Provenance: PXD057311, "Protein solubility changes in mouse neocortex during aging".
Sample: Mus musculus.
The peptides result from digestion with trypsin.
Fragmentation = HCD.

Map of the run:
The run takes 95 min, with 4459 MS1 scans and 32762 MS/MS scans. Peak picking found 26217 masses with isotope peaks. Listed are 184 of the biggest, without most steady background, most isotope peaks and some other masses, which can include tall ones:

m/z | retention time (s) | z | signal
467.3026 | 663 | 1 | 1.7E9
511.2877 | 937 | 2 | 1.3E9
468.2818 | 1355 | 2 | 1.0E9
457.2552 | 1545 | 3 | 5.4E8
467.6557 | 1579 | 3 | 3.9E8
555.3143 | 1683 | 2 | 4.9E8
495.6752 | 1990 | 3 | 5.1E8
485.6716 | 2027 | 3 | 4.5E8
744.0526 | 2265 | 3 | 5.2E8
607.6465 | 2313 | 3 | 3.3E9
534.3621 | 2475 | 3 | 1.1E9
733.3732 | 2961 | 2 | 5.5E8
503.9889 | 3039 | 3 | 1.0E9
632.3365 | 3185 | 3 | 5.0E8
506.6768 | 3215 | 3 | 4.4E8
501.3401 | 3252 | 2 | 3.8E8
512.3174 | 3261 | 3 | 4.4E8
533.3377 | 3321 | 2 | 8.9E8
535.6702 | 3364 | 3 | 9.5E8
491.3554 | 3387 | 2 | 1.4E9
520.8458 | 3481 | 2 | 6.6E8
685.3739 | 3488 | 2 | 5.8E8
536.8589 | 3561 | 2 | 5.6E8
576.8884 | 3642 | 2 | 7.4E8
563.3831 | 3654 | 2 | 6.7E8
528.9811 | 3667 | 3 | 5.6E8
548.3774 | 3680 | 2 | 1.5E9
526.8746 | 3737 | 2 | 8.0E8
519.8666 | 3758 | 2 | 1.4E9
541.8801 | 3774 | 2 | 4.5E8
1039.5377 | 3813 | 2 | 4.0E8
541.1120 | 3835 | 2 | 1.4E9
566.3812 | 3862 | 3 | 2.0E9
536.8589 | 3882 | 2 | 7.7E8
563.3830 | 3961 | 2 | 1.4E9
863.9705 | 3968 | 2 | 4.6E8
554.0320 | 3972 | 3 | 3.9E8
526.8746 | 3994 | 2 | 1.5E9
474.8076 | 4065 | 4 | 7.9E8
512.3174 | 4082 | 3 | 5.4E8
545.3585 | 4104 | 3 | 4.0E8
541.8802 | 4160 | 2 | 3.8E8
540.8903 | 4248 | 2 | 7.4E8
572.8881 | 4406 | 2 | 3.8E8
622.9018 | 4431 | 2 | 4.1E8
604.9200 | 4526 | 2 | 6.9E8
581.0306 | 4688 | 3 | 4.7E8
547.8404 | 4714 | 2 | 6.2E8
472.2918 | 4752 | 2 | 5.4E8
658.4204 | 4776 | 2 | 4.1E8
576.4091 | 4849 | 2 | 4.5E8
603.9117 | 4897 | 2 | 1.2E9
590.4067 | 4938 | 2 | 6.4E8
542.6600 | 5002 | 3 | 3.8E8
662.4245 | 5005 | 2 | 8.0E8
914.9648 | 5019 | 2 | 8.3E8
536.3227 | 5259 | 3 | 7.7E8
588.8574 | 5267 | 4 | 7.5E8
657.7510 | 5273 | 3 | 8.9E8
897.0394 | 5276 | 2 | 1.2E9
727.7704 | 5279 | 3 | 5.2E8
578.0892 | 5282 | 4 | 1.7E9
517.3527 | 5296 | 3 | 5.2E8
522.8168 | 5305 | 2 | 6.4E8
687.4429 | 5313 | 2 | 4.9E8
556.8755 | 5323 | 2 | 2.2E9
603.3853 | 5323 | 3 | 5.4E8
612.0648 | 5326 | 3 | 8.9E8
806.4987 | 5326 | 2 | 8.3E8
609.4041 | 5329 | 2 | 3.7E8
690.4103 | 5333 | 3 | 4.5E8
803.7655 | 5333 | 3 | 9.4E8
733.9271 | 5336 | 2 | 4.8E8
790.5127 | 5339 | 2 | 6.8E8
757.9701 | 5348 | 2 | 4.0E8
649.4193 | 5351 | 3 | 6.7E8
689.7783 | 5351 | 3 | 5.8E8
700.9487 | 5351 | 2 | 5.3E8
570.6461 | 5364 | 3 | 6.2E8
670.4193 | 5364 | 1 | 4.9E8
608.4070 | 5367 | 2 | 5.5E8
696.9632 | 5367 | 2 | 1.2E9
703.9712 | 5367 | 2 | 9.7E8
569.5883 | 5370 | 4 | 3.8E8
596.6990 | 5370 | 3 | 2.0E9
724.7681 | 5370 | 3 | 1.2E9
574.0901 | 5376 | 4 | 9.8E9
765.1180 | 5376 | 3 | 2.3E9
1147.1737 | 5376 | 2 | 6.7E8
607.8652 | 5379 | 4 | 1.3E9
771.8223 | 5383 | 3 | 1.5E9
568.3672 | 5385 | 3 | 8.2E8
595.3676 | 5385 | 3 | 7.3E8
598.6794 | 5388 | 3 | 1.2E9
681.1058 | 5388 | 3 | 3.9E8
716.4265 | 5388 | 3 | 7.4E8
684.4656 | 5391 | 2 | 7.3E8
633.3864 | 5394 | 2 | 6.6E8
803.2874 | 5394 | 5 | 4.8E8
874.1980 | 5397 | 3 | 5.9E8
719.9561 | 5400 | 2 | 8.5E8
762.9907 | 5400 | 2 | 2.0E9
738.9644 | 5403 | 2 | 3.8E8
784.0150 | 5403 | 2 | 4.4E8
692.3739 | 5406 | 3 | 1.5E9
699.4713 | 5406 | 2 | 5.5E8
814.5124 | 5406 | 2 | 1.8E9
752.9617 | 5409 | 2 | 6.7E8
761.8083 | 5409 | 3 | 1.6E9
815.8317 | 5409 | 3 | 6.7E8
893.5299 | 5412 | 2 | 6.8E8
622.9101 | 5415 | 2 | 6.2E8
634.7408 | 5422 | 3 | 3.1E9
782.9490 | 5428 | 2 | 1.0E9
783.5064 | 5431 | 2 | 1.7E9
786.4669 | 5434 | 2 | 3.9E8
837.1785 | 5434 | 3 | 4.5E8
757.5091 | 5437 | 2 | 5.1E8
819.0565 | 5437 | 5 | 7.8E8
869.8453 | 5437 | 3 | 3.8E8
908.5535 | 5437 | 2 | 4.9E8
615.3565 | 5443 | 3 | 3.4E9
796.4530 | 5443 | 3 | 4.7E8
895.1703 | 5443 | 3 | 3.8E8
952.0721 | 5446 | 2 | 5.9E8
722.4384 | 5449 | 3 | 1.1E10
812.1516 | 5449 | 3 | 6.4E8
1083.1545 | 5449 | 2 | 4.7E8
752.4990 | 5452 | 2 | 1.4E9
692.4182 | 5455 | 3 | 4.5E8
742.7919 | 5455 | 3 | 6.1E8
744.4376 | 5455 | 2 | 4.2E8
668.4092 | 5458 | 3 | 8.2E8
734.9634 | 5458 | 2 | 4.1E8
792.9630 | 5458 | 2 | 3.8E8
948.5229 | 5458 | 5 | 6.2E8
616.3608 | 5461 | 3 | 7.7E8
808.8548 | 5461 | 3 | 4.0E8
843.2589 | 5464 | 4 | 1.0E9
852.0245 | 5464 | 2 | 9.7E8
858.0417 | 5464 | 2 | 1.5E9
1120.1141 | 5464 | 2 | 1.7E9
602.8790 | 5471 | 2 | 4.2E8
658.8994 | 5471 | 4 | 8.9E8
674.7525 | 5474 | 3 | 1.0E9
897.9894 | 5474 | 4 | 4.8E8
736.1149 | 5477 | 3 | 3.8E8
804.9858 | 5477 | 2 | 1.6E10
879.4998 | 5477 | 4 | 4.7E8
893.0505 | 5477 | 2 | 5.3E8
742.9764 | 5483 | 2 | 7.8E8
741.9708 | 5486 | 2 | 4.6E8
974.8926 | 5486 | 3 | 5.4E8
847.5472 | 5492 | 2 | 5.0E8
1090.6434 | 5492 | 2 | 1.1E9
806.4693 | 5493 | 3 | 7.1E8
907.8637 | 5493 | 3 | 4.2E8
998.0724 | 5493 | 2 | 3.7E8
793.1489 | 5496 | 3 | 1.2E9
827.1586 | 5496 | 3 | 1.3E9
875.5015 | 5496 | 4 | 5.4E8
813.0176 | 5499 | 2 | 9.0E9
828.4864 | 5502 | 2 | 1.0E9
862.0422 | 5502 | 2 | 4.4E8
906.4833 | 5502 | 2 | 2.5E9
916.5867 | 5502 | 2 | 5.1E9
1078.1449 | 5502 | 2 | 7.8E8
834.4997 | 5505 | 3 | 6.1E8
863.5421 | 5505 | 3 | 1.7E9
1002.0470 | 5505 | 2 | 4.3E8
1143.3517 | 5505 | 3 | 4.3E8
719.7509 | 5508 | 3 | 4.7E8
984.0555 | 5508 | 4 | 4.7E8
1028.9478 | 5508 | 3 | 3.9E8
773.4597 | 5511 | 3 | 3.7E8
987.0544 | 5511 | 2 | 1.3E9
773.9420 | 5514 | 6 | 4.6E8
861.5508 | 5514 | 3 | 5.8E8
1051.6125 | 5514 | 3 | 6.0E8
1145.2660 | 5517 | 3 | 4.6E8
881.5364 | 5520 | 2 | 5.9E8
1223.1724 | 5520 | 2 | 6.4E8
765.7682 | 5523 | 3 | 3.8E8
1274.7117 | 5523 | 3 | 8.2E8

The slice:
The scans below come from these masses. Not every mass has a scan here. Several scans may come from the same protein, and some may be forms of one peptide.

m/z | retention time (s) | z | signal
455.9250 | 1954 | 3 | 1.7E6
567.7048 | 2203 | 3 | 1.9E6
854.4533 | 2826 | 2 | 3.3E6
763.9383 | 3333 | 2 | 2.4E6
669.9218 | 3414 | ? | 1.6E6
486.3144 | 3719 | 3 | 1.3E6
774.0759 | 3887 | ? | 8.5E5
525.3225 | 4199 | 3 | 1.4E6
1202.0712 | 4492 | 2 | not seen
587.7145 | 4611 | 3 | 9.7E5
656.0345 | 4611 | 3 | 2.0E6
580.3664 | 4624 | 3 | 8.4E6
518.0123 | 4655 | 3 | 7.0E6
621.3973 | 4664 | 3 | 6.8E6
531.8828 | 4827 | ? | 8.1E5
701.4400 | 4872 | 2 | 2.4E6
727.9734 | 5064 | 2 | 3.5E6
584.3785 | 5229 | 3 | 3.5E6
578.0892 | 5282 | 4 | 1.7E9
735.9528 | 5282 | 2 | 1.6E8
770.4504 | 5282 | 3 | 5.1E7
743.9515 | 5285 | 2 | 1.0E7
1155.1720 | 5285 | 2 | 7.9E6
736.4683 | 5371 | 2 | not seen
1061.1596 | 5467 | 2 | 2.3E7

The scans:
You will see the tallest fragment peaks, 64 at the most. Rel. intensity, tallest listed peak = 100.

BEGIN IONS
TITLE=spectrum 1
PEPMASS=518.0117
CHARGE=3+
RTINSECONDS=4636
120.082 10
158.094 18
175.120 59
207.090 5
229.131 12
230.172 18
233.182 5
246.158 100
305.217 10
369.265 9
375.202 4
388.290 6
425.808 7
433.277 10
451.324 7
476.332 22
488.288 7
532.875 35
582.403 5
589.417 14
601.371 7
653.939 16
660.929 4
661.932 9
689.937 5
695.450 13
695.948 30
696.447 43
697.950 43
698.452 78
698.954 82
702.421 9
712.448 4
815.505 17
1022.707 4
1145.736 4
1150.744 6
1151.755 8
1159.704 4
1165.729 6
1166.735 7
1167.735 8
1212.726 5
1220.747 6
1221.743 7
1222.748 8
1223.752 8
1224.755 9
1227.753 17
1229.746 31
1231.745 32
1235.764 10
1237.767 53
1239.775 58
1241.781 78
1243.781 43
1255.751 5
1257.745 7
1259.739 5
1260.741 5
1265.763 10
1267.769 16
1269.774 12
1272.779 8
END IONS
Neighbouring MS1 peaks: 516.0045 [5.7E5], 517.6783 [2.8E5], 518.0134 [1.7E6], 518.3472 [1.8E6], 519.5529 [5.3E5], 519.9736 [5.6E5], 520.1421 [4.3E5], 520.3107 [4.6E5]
Proposed sequence: (tmtpro)-K(tmtpro)LTLLEAR
ID confidence: 99%
Source protein: Hyaluronan and proteoglycan link protein 3 (Hapln3, Q80WM5)
Marked peaks: y2 (246.158), y1 (175.120), b4^2 (532.875), b3^2 (476.332), y1-17 (158.094), y7 (815.505), b6^2 (653.939), b5^2 (589.417), y2-17 (229.131), tag ion (305.217), b1^2 (369.265), y6 (702.421), y5 (601.371), y4 (488.288), b2^2 (425.808), y3 (375.202)

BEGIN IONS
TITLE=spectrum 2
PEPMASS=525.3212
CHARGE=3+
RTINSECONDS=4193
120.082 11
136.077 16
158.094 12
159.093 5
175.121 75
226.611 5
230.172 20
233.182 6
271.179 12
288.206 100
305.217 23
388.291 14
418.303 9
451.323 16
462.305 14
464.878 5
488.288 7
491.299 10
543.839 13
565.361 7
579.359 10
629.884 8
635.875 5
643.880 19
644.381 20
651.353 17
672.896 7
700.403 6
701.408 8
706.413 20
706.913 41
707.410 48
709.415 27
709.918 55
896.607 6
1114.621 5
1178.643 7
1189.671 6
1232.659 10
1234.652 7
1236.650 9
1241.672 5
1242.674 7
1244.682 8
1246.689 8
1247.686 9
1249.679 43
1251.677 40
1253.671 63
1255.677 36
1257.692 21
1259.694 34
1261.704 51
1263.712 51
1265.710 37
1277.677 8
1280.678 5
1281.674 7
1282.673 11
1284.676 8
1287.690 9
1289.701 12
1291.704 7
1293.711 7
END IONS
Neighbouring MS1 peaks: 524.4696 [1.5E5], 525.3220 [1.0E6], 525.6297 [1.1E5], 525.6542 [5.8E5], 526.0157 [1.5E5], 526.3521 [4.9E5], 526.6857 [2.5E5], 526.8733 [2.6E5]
Proposed sequence: (tmtpro)-WK(tmtpro)YAELR
ID confidence: 99%
Source protein: Unconventional myosin-VI (Myo6, Q64331)
Marked peaks: y2 (288.206), y1 (175.121), tag ion (305.217), b5^2 13C (644.381), b5^2 (643.880), y5 (651.353), imm. Y (136.077), b2^2 (462.305), b3^2 (543.839), y2-17 (271.179), y1-17 (158.094), b1 (491.299), b4^2 (579.359), y4 (488.288), imm. W (159.093)

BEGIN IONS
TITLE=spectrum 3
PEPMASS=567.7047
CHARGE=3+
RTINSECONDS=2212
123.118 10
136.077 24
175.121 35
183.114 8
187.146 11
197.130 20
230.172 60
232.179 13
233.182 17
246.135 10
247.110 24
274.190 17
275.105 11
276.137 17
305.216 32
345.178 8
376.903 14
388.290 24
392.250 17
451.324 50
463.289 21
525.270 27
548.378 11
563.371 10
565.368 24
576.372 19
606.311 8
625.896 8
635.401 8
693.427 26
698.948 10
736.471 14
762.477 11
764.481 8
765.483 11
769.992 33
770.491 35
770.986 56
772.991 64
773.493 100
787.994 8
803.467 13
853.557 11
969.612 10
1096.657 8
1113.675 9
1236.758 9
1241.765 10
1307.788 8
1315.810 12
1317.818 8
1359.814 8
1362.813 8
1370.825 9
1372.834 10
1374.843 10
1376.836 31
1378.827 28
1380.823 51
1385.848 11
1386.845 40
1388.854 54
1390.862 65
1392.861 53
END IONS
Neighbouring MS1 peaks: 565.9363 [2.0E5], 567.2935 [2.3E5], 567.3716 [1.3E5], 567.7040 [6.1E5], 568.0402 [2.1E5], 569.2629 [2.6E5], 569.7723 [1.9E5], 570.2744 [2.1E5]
Proposed sequence: (tmtpro)-SALK(tmtpro)QNK(tmtpro)
ID confidence: 90%
Source protein: Engulfment and cell motility protein 2 (Elmo2, Q8BHL5)
Marked peaks: y1 (451.324), tag ion (305.216), y3 (693.427), y2 (565.368), b2 (463.289), b3 (576.372), b1 (392.250), a3 (548.378), y4^2 (563.371), b6^2 (625.896)

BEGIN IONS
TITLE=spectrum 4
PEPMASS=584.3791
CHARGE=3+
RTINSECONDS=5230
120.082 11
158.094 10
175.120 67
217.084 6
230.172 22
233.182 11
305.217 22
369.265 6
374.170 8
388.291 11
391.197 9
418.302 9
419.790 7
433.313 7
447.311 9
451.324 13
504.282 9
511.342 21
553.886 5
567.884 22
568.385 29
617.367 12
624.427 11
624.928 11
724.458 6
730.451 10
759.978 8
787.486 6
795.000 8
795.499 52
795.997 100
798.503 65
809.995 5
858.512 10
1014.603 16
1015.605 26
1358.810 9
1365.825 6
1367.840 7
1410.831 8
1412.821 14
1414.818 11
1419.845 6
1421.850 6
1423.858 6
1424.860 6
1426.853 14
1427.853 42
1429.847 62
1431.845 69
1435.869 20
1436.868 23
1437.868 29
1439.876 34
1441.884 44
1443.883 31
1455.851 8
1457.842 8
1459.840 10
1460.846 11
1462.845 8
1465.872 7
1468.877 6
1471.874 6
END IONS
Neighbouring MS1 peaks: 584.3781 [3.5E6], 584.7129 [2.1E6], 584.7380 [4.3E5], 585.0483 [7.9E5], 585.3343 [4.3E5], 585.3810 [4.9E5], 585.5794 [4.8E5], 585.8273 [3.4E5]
Proposed sequence: (tmtpro)-K(tmtpro)GVQLLLSER
ID confidence: 99%
Source protein: Ferroptosis suppressor protein 1 (Aifm2, Q8BUE4)
Marked peaks: y1 (175.120), b5^2 13C (568.385), b5^2 (567.884), tag ion (305.217), b4^2 (511.342), y9 (1014.603), y5 (617.367), b6^2 13C (624.928), b6^2 (624.427), y1-17 (158.094), y6 (730.451), y7 (858.512), b3^2 (447.311), y4 (504.282), y3 (391.197), y3-17 (374.170), b1^2 (369.265)

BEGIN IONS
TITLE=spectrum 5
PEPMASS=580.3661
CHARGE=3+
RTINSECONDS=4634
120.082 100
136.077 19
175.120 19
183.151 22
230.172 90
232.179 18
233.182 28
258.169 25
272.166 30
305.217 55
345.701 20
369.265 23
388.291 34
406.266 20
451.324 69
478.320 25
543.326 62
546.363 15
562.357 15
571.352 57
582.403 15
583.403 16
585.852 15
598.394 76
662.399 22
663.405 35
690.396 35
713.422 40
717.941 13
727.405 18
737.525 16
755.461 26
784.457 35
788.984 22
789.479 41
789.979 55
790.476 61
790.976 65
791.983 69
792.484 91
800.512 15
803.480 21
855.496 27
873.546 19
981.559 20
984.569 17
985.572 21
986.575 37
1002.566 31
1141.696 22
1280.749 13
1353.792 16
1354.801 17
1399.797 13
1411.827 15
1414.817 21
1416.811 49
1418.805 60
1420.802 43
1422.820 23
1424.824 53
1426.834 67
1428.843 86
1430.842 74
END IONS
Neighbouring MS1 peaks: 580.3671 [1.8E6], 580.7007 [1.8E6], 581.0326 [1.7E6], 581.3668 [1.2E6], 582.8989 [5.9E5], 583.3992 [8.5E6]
Proposed sequence: (tmtpro)-K(tmtpro)FAADFK(tmtpro)
ID confidence: 99%
Source protein: Inositol polyphosphate 1-phosphatase (Inpp1, P49442)
Marked peaks: imm. F (120.082), y2 (598.394), y1 (451.324), b5^2 (571.352), tag ion (305.217), y3 (713.422), y4 (784.457), y6 (1002.566), y5 (855.496), b3^2 (478.320), b1^2 (369.265), b5 (1141.696), b1 (737.525)

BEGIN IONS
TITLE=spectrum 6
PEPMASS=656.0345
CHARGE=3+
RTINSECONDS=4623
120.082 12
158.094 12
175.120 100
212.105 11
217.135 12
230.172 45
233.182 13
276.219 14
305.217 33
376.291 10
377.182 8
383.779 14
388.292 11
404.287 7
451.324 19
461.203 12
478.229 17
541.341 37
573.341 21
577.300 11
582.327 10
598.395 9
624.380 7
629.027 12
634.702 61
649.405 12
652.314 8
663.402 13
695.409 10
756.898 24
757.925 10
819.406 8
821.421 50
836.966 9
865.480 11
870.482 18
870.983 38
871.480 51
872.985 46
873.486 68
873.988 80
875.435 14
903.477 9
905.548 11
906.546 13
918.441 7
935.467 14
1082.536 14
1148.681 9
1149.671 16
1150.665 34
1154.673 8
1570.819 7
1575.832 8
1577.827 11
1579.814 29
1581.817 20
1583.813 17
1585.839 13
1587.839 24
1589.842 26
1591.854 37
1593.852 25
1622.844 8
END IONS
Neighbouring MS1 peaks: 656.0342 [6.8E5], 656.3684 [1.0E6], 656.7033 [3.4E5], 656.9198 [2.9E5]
Proposed sequence: (tmtpro)-M(ox)K(tmtpro)FNPFVTSDR
ID confidence: 99%
Source protein: Large ribosomal subunit protein uL24 (Rpl26, P61255)
Marked peaks: y1 (175.120), parent-64^3 (634.702), y7 (821.421), tag ion (305.217), b4^2 (573.341), y4 (478.229), y9 (1082.536), y8 (935.467), imm. F (120.082), y1-17 (158.094), y4-17 (461.203), y5 (577.300), b6^2 (695.409), y10^2 (757.925), y3 (377.182), y8-17 (918.441)

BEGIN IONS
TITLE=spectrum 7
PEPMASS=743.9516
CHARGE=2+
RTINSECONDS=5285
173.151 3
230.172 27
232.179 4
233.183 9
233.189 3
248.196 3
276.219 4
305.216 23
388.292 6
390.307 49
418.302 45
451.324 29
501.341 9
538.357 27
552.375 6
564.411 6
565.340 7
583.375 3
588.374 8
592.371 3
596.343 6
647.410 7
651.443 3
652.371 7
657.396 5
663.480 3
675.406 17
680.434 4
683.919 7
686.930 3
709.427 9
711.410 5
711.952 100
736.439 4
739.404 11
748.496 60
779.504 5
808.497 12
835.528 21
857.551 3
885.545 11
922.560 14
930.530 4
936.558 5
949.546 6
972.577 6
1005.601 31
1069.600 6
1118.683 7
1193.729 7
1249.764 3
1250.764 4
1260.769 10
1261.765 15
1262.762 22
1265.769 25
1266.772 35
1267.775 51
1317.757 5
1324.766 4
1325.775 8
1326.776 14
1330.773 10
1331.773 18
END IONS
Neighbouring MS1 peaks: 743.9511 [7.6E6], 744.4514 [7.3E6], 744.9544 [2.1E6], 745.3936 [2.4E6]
Proposed sequence: (tmtpro)-IM(ox)SSPLSK(tmtpro)
ID confidence: 99%
Source protein: Large ribosomal subunit protein uL24 (Rpl26, P61255)
Marked peaks: parent-64^2 (711.952), y4 (748.496), a1 (390.307), b1 (418.302), y7-64 (1005.601), y1 (451.324), y2 (538.357), tag ion (305.216), y5 (835.528), b4-64 (675.406), y6 (922.560), b4 (739.404), b6-64 (885.545), b2-64 (501.341), b3-64 (588.374), b2 (565.340), b3 (652.371), b6 (949.546), y7 (1069.600), b7-64 (972.577), a4 (711.410), y3 (651.443)
Likely also present: (tmtpro)-GFSLVQTK(tmtpro) [z=2] - y2 (552.375), b3 (596.343), y3 (680.434), b4 (709.427), y4 (779.504), b5 (808.497), b6 (936.558)

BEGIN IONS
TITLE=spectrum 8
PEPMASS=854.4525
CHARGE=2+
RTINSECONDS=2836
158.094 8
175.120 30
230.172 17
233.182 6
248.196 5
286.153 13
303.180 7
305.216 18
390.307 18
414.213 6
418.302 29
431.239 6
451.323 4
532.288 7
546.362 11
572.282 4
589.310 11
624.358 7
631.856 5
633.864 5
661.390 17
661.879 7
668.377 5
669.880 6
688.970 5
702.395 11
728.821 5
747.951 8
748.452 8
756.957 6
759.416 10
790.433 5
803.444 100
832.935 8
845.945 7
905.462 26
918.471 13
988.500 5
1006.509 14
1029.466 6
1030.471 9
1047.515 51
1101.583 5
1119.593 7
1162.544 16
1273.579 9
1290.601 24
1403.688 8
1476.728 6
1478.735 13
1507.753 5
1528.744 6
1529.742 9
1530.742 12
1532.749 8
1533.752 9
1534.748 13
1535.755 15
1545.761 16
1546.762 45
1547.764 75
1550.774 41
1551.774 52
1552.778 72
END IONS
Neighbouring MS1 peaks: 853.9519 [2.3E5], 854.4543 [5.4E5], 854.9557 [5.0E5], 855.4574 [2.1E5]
Proposed sequence: (tmtpro)-IQDEDTIGTQQR
ID confidence: 99%
Source protein: R3H domain containing 1 (R3hdm1, E9Q9Q2)
Marked peaks: y7 (803.444), y9 (1047.515), y1 (175.120), b1 (418.302), b5 (905.462), y11 (1290.601), a1 (390.307), tag ion (305.216), b3 (661.390), y10 (1162.544), b6 (1006.509), y2-17 (286.153), y8 (918.471), y5 (589.310), y6 (702.395), b2 (546.362), y11-17 (1273.579), y1-17 (158.094), b7 (1119.593), parent-17^2 (845.945), y2 (303.180), y4 (532.288), y3-17 (414.213), y3 (431.239), b6-18 (988.500), b7-18 (1101.583), b4 (790.433), y5-17 (572.282)

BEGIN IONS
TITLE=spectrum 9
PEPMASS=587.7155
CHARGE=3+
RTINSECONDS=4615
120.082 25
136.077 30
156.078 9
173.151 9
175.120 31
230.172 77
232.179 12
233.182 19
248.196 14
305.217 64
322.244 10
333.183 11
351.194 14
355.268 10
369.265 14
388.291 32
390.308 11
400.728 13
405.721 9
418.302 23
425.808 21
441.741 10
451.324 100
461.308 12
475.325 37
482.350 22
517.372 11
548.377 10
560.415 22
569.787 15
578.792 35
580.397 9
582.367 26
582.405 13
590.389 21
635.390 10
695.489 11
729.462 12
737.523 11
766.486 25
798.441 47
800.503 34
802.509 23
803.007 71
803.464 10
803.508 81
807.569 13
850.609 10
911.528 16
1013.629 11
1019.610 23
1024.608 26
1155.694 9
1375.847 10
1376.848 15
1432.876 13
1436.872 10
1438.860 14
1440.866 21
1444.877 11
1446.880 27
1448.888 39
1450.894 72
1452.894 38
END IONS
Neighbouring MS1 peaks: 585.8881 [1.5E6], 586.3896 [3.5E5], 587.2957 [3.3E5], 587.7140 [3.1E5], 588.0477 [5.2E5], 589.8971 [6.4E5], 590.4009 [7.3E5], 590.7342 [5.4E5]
Proposed sequence: (tmtpro)-K(tmtpro)LISEMK(tmtpro)
ID confidence: 35%
Also possible: (tmtpro)-K(tmtpro)LLSEMK(tmtpro) (confidence 35%)
Source protein: N-acetylated-alpha-linked acidic dipeptidase 2 (Naalad2, Q9CZR2) (or a close relative), if the peptide is right
Marked peaks (best match): y1 (451.324), tag ion (305.217), y4 (798.441), y6 (1024.608), y2 (582.367), b3^2 (482.350), b2^2 (425.808), b5^2 (590.389), y5 (911.528), b1^2 (369.265), b1 (737.523), b2 (850.609)

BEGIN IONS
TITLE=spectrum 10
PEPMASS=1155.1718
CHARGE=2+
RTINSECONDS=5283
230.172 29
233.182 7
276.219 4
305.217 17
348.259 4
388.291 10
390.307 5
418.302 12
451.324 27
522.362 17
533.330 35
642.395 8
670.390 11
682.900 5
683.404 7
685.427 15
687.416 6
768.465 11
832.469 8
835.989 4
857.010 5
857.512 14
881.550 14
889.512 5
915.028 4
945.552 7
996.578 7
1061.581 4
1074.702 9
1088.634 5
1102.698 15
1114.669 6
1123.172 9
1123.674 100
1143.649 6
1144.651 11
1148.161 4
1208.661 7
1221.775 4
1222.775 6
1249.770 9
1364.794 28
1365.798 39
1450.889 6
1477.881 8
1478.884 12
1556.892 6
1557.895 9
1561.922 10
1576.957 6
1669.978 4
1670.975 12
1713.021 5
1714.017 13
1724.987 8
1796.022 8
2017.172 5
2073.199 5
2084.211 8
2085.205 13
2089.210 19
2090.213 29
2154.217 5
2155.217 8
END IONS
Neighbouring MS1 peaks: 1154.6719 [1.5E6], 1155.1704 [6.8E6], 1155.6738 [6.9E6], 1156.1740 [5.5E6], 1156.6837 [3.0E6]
Proposed sequence: (tmtpro)-LDHK(tmtpro)FDLM(ox)YAK(tmtpro)
ID confidence: 99%
Source protein: Tubulin alpha-1A chain (Tuba1a, P68369) (or a close relative)
Marked peaks: b6 13C (1365.798), b2 (533.330), b6 (1364.794), y1 (451.324), tag ion (305.217), y2 (522.362), b4 (1102.698), y3 (685.427), y5-64 (881.550), b7 13C (1478.884), b1 (418.302), b3 (670.390), y4-64 (768.465), parent-64^2 (1123.172), b5 (1249.770), a4 (1074.702), b7 (1477.881), y4 (832.469), a3 (642.395), b6^2 13C (683.404), y5 (945.552), y6-64 (996.578), y7-64 (1143.649), a1 (390.307), b6^2 (682.900), y9-64 (1713.021), a5 (1221.775)

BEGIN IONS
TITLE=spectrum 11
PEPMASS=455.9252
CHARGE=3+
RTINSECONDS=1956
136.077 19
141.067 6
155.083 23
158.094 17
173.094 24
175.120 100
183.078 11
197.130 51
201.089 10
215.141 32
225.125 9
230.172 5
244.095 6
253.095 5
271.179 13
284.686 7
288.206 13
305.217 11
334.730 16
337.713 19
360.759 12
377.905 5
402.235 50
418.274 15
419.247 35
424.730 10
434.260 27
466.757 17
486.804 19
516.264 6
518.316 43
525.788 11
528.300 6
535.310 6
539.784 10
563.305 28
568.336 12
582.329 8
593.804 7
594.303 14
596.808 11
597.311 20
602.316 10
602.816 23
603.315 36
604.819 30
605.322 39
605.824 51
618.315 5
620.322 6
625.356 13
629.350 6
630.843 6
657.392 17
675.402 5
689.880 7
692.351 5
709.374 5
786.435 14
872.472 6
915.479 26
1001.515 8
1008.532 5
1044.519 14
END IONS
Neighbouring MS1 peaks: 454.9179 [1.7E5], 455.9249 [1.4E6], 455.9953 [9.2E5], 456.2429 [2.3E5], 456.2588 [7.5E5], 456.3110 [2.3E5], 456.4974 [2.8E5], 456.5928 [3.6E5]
Proposed sequence: (tmtpro)-EEERVMLR
ID confidence: 99%
Source protein: Protein phosphatase 1 regulatory subunit 12A (Ppp1r12a, Q9DBR7)
Marked peaks: y1 (175.120), y6^2 (402.235), y4 (518.316), y3 (419.247), b2 (563.305), b1 (434.260), y7-17 (915.479), y5^2 (337.713), y5-17 (657.392), y1-17 (158.094), y7^2 (466.757), y6-17 (786.435), y2-17 (271.179), y2 (288.206), tag ion (305.217), b6^2 (539.784), b4^2 (424.730), a2 (535.310), internal ERVM (516.264), b3 (692.351)

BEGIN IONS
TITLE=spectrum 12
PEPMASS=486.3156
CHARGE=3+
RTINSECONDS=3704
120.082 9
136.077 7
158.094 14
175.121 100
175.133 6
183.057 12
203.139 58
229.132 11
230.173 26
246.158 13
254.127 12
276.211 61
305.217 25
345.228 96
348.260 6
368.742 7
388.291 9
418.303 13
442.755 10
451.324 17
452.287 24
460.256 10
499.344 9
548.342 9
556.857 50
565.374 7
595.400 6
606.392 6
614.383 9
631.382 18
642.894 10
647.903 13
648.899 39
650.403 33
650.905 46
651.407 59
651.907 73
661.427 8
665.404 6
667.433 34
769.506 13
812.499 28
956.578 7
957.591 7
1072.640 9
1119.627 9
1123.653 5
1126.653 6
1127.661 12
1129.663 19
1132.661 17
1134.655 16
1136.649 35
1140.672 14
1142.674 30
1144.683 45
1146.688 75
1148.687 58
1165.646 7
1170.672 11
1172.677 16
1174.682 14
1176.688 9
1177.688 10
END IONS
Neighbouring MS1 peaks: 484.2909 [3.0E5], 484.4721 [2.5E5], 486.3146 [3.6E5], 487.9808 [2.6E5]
Proposed sequence: (tmtpro)-FIK(tmtpro)DVAR
ID confidence: 99%
Source protein: Paternally-expressed gene 3 protein (Peg3, Q3URU2)
Marked peaks: y1 (175.121), y3 (345.228), b4^2 (556.857), tag ion (305.217), b1 (452.287), y1-17 (158.094), y2 (246.158), y2-17 (229.132), y4 (460.256), b4-17^2 (548.342), imm. F (120.082), b3^2 (499.344), internal IK(tmtpro)D (661.427), b2 (565.374), b5^2 (606.392)

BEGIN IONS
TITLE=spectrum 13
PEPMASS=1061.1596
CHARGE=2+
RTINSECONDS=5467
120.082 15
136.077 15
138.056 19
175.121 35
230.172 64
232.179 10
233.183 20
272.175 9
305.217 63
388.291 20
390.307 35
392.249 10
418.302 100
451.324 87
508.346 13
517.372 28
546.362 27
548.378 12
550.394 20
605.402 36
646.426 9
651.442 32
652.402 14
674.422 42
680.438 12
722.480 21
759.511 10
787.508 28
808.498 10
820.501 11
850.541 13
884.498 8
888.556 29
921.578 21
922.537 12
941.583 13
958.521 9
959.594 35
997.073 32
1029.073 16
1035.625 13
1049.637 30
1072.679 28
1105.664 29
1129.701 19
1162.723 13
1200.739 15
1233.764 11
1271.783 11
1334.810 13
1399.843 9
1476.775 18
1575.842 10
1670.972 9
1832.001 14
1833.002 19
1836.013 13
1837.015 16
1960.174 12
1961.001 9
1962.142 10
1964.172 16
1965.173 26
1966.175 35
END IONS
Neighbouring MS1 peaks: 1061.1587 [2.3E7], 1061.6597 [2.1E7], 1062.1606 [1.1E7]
Proposed sequence: (tmtpro)-IQQLTALGAAQATVK(tmtpro)
ID confidence: 99%
Source protein: Prefoldin subunit 5 (Pfdn5, Q9WU28)
Marked peaks: b1 (418.302), y1 (451.324), tag ion (305.217), b3 (674.422), a1 (390.307), b6 (959.594), y3 (651.442), y8 (1049.637), b5 (888.556), b4 (787.508), b7 (1072.679), b2 (546.362), y4 (722.480), y6 (921.578), y2 (550.394), b8 (1129.701), b9 (1200.739), y11 (1334.810), b6-18 (941.583), y5 (850.541), y9 (1162.723), b10 (1271.783), y10 (1233.764), a4 (759.511), b11 (1399.843), a3 (646.426)

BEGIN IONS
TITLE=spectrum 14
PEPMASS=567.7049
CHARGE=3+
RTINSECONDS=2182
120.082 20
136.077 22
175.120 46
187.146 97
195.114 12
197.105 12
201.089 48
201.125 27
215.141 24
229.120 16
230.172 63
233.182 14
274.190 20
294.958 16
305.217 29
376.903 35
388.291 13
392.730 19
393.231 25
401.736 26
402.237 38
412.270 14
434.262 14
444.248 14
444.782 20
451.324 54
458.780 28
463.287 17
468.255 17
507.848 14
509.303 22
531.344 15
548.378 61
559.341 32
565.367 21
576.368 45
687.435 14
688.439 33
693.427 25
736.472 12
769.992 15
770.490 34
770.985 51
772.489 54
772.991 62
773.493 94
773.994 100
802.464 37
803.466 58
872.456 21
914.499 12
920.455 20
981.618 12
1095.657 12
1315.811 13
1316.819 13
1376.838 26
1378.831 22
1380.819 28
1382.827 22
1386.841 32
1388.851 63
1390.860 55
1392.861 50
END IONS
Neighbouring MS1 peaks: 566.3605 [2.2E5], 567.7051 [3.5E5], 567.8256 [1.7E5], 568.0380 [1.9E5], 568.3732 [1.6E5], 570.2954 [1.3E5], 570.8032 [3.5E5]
Same precursor as scan 3. Recurring here: that scan's b2, b3, y1, y2 and y3.
Proposed sequence: (tmtpro)-SALK(tmtpro)QNK(tmtpro)
ID confidence: 90%
Source protein: Engulfment and cell motility protein 2 (Elmo2, Q8BHL5)
Marked peaks: a3 (548.378), y1 (451.324), b3 (576.368), tag ion (305.217), y3 (693.427), y2 (565.367), b2 (463.287)

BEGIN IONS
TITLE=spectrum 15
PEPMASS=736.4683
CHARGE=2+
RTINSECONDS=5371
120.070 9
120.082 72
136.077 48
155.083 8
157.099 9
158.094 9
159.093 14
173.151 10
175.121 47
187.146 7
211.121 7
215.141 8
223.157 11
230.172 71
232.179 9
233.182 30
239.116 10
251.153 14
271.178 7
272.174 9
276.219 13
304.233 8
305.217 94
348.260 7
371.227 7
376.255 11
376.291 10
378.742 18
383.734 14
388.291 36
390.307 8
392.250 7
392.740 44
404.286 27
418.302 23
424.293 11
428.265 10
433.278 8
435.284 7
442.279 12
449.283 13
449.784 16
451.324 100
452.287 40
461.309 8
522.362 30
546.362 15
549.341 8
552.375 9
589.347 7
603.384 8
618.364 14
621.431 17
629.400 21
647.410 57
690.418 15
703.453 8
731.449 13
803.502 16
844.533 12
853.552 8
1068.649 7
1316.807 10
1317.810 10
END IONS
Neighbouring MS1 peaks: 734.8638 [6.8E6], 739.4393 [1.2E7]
Proposed sequence: (tmtpro)-VSQALFAK(tmtpro)
ID confidence: 99%
Source protein: DNA-binding protein SATB1 (Satb1, Q60611) (or a close relative)
Marked peaks: y1 (451.324), tag ion (305.217), imm. F (120.082), y2 (522.362), b1 (404.286), b5 (803.502), b4 (690.418), a1 (376.291), y5 (853.552), y7 (1068.649)

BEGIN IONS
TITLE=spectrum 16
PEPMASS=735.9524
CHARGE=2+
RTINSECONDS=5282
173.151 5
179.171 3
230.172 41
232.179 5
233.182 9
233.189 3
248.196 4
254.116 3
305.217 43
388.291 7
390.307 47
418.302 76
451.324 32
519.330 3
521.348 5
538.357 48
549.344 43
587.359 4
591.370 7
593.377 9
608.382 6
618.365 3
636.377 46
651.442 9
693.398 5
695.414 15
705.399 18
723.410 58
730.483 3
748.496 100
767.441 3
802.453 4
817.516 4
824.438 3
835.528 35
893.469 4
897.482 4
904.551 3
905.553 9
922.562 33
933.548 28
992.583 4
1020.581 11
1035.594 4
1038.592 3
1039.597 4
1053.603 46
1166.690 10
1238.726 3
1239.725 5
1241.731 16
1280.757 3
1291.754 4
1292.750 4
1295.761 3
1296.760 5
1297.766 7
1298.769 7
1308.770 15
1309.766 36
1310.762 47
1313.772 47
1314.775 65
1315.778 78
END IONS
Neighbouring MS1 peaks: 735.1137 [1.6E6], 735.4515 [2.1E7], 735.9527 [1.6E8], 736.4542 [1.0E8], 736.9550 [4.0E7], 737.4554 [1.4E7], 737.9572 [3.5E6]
Relative to scan 7, this peptide measures about 16.00 Da lighter. Recurring here: scan 7's b1, y1, y2, y3, y4, y5 and y6. Moved by the same mass: that scan's b2 to 549.344, b3 to 636.377, b4 to 723.410, b6 to 933.548, y7 to 1053.603.
Proposed sequence: (tmtpro)-IMSSPLSK(tmtpro)
ID confidence: 99%
Source protein: Large ribosomal subunit protein uL24 (Rpl26, P61255)
Marked peaks: y4 (748.496), b1 (418.302), b4 (723.410), y2 (538.357), a1 (390.307), b3 (636.377), y7 (1053.603), b2 (549.344), tag ion (305.217), y5 (835.528), y6 (922.562), y1 (451.324), b6 (933.548), b4-18 (705.399), a4 (695.414), b7 (1020.581), y3 (651.442), a6 (905.553), a3 (608.382), a2 (521.348), y5-18 (817.516), y7-18 (1035.594), b5-18 (802.453), a7 (992.583), b3-18 (618.365), y6-18 (904.551), y4-18 (730.483)

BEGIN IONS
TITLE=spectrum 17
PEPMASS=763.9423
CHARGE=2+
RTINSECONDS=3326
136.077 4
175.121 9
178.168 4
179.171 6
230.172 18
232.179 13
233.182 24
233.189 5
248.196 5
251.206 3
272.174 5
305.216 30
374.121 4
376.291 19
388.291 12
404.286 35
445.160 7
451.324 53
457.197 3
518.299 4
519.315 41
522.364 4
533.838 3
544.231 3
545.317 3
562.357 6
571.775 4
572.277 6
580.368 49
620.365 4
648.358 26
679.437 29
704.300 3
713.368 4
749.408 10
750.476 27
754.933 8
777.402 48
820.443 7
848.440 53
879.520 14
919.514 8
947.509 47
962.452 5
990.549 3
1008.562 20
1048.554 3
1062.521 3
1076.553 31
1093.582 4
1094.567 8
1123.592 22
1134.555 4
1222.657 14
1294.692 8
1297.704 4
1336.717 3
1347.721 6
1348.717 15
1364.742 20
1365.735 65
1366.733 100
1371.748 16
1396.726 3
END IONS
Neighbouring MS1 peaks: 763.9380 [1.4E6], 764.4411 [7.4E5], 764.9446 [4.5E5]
Proposed sequence: (tmtpro)-VDEEAVEK(tmtpro)
ID confidence: 99%
Source protein: Tyrosine-protein kinase BAZ1B (Baz1b, Q9Z277)
Marked peaks: b5 (848.440), y1 (451.324), y2 (580.368), b4 (777.402), b6 (947.509), b2 (519.315), b1 (404.286), b7 (1076.553), tag ion (305.216), y3 (679.437), y4 (750.476), b3 (648.358), y7 (1123.592), y6 (1008.562), a1 (376.291), y5 (879.520), a4 (749.408), parent-18^2 (754.933), a6 (919.514), internal DEEA (445.160), a5 (820.443), y2-18 (562.357), a3 (620.365), internal DEE (374.121), y6-18 (990.549), a7 (1048.554)

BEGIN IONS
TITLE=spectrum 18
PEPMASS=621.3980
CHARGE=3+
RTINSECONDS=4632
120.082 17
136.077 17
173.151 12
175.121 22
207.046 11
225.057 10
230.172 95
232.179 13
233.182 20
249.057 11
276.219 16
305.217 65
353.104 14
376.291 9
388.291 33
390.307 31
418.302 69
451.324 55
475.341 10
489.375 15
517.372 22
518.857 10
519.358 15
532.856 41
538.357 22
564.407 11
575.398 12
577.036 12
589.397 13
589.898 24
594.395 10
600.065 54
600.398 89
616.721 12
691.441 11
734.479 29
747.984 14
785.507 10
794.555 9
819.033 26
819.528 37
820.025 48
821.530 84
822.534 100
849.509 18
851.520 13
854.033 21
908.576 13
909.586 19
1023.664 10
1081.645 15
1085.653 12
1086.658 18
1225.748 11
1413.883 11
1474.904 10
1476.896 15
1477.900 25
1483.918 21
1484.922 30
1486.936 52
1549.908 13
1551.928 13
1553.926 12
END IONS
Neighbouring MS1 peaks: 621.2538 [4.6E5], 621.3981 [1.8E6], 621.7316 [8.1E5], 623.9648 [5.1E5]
Proposed sequence: (tmtpro)-IVK(tmtpro)DLM(ox)SK(tmtpro)
ID confidence: 99%
Source protein: Phosphoglycerate kinase 1 (Pgk1, P09411)
Marked peaks: parent-64^3 13C (600.398), b1 (418.302), tag ion (305.217), y1 (451.324), parent-64^3 (600.065), b4^2 (532.856), a1 (390.307), y4-64 (734.479), b2 (517.372), y2 (538.357), y5-64 (849.509), a2 (489.375), b5^2 (589.397), b3^2 (475.341)

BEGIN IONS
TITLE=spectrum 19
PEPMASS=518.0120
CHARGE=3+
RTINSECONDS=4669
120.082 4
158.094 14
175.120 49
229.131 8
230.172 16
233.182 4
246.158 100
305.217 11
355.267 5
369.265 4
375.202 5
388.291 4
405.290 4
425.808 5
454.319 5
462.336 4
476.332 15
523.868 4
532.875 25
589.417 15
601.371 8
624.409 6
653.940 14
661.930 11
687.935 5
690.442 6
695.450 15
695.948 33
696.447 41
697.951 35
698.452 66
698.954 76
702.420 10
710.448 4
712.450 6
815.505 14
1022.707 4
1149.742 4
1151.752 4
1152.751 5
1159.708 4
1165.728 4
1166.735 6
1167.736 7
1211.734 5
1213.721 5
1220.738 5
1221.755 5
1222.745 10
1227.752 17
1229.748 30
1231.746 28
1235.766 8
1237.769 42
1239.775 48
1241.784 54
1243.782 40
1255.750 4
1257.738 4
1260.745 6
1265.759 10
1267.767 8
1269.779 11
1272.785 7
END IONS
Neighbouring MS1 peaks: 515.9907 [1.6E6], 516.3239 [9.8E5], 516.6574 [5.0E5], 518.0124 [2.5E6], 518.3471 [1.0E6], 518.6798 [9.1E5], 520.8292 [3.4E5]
Same precursor as scan 1. Shared peaks include scan 1's b5^2, b6^2, y1, y2, y3, y5, y6 and y7.
Proposed sequence: (tmtpro)-K(tmtpro)LTLLEAR
ID confidence: 99%
Source protein: Hyaluronan and proteoglycan link protein 3 (Hapln3, Q80WM5)
Marked peaks: y2 (246.158), y1 (175.120), b4^2 (532.875), b3^2 (476.332), b5^2 (589.417), y7 (815.505), y1-17 (158.094), b6^2 (653.940), tag ion (305.217), y6 (702.420), y2-17 (229.131), y5 (601.371), b2^2 (425.808), y3 (375.202), b4-18^2 (523.868), b1^2 (369.265)

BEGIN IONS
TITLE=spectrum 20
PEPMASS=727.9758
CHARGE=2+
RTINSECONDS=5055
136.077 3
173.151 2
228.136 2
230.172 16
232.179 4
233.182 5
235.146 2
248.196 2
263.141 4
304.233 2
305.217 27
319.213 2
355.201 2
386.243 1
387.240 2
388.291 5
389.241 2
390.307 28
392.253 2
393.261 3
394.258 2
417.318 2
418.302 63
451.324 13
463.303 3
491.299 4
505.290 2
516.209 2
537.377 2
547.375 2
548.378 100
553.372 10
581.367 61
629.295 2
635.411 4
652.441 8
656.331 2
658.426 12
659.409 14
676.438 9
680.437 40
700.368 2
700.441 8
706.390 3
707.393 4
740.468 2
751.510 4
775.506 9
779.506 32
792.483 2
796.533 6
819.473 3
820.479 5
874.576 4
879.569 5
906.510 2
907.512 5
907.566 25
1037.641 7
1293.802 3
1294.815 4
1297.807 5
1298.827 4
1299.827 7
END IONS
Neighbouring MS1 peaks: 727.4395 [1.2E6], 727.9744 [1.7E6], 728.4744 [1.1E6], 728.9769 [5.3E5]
Proposed sequence: (tmtpro)-IYVVQPK(tmtpro)
ID confidence: 90%
Source protein: C-Jun-amino-terminal kinase-interacting protein 4 (Spag9, Q58A65)
Marked peaks: y2 (548.378), b1 (418.302), b2 (581.367), b3 (680.437), b4 (779.506), a1 (390.307), tag ion (305.217), b5 (907.566), y3-17 (659.409), y1 (451.324), y3-18 (658.426), a2 (553.372), y4 (775.506), y3 (676.438), a3 (652.441), y6 (1037.641), a5 (879.569), y5 (874.576), internal YV (263.141), a4 (751.510), imm. Y (136.077), internal VQ (228.136), internal YV-28 (235.146)

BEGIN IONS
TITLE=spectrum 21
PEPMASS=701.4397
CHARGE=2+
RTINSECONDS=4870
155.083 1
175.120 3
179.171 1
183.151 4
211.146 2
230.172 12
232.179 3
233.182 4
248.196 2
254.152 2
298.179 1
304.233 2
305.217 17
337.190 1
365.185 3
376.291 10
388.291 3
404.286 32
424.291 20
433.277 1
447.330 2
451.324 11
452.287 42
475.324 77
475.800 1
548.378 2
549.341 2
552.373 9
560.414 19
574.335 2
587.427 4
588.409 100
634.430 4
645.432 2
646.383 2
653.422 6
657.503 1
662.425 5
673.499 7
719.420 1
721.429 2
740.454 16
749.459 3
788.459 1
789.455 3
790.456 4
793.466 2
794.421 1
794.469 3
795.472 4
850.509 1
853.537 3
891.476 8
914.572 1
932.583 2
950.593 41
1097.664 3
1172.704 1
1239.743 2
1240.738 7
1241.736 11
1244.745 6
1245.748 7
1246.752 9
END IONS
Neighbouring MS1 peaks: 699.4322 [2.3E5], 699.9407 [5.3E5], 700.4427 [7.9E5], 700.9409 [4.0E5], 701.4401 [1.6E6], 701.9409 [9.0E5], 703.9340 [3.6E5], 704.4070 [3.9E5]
Proposed sequence: (tmtpro)-FPISTTK(tmtpro)
ID confidence: 99%
Source protein: Protein phosphatase 1 regulatory subunit 12A (Ppp1r12a, Q9DBR7)
Marked peaks: b1 (452.287), y6 (950.593), a1 (424.291), tag ion (305.217), y4 (740.454), y1 (451.324), y2 (552.373), y3 (653.422), b3 (662.425), a3 (634.430), b4 (749.459), y5 (853.537), y6-18 (932.583), b2 (549.341), internal PIS (298.179), y6^2 (475.800), b5 (850.509)

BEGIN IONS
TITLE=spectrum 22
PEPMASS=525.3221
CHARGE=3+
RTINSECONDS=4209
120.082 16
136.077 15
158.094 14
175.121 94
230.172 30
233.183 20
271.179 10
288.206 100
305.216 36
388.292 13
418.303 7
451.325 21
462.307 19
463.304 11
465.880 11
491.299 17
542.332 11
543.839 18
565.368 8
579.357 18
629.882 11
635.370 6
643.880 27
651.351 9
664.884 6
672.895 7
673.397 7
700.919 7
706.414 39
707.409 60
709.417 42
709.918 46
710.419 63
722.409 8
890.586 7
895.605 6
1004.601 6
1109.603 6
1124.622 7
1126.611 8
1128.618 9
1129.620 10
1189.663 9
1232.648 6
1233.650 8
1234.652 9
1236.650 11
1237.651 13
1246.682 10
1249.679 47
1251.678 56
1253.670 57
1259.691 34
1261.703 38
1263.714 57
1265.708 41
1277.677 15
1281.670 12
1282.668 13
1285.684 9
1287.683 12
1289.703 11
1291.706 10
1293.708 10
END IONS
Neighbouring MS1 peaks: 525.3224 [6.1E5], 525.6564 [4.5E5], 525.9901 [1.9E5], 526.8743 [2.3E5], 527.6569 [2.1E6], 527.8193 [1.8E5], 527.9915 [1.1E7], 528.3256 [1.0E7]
The same precursor as scan 2 and at about the same time. Recurring here: that scan's b1, b2^2, b3^2, b4^2, b5^2, y1, y2 and y5.
Proposed sequence: (tmtpro)-WK(tmtpro)YAELR
ID confidence: 99%
Source protein: Unconventional myosin-VI (Myo6, Q64331)
Marked peaks: y2 (288.206), y1 (175.121), tag ion (305.216), b5^2 (643.880), b2^2 (462.307), b3^2 (543.839), b4^2 (579.357), b1 (491.299), imm. Y (136.077), y1-17 (158.094), a1 (463.304), y6^2 (542.332), y2-17 (271.179), y5 (651.351), b5-17^2 (635.370), a2 (895.605)

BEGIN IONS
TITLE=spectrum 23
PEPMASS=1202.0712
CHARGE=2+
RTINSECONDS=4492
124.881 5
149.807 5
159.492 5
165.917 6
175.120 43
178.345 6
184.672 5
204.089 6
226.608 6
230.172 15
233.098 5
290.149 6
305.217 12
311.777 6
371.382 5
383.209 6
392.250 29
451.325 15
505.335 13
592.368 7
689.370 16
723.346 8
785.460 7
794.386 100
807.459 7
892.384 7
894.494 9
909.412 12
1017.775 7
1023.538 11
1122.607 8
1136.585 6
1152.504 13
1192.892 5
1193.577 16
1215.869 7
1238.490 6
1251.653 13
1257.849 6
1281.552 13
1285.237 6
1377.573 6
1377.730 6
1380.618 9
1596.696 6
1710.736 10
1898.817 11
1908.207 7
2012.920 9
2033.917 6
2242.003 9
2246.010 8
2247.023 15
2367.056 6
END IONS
Proposed sequence: (tmtpro)-SLSTGGSEVENEDAGFSAADR
ID confidence: 99%
Source protein: TBC1 domain family member 14 (Tbc1d14, Q8CGA2)
Marked peaks: y8 (794.386), y1 (175.120), b1 (392.250), y11 (1152.504), y12 (1281.552), b10 (1251.653), b2 (505.335), tag ion (305.217), y9 (909.412), b8 (1023.538), y19 (1898.817), y17 (1710.736), b7 (894.494), y13 (1380.618), b9 (1122.607), y7 (723.346), b3 (592.368), b6 (807.459), y9-17 (892.384), y15 (1596.696), y2 (290.149)

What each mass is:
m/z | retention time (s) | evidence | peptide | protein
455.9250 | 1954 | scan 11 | (tmtpro)-EEERVMLR | Ppp1r12a
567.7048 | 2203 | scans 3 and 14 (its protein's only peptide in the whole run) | (tmtpro)-SALK(tmtpro)QNK(tmtpro) | Elmo2 (rests on one peptide)
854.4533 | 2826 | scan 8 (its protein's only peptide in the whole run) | (tmtpro)-IQDEDTIGTQQR | R3hdm1 (rests on one peptide)
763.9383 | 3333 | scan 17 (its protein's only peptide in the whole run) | (tmtpro)-VDEEAVEK(tmtpro) | Baz1b (rests on one peptide)
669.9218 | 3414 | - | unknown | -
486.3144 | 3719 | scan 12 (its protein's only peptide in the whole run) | (tmtpro)-FIK(tmtpro)DVAR | Peg3 (rests on one peptide)
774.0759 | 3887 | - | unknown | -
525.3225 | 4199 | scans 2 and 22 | (tmtpro)-WK(tmtpro)YAELR | Myo6
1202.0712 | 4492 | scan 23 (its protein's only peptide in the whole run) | (tmtpro)-SLSTGGSEVENEDAGFSAADR | Tbc1d14 (rests on one peptide)
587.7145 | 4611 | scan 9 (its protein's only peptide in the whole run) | (tmtpro)-K(tmtpro)LISEMK(tmtpro) (only a guess) | Naalad2 (or a close relative), if the peptide is right (rests on one peptide)
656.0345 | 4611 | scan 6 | (tmtpro)-M(ox)K(tmtpro)FNPFVTSDR | Rpl26
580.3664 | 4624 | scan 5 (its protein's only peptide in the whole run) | (tmtpro)-K(tmtpro)FAADFK(tmtpro) | Inpp1 (rests on one peptide)
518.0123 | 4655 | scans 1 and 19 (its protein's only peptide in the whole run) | (tmtpro)-K(tmtpro)LTLLEAR | Hapln3 (rests on one peptide)
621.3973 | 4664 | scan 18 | (tmtpro)-IVK(tmtpro)DLM(ox)SK(tmtpro) | Pgk1
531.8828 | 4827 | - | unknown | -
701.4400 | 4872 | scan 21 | (tmtpro)-FPISTTK(tmtpro) | Ppp1r12a
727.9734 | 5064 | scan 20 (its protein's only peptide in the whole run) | (tmtpro)-IYVVQPK(tmtpro) | Spag9 (rests on one peptide)
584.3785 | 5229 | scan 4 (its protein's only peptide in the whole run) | (tmtpro)-K(tmtpro)GVQLLLSER | Aifm2 (rests on one peptide)
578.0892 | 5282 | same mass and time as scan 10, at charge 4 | (tmtpro)-LDHK(tmtpro)FDLM(ox)YAK(tmtpro) | Tuba1a (or a close relative)
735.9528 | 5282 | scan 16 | (tmtpro)-IMSSPLSK(tmtpro) | Rpl26
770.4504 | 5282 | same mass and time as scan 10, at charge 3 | (tmtpro)-LDHK(tmtpro)FDLM(ox)YAK(tmtpro) | Tuba1a (or a close relative)
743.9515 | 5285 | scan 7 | (tmtpro)-IM(ox)SSPLSK(tmtpro) | Rpl26
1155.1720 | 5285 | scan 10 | (tmtpro)-LDHK(tmtpro)FDLM(ox)YAK(tmtpro) | Tuba1a (or a close relative)
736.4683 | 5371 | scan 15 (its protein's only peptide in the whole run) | (tmtpro)-VSQALFAK(tmtpro) | Satb1 (or a close relative) (rests on one peptide)
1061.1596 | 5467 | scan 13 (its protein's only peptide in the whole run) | (tmtpro)-IQQLTALGAAQATVK(tmtpro) | Pfdn5 (rests on one peptide)

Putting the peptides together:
- Scans 6, 7 and 16: 2 peptides of Large ribosomal subunit protein uL24 (Rpl26, P61255). These scans cover residues 1-11 and 29-36 of its 145 residues.
- Scans 11 and 21: 2 peptides of Protein phosphatase 1 regulatory subunit 12A (Ppp1r12a, Q9DBR7). These scans cover residues 172-179 and 414-420 of its 1029 residues.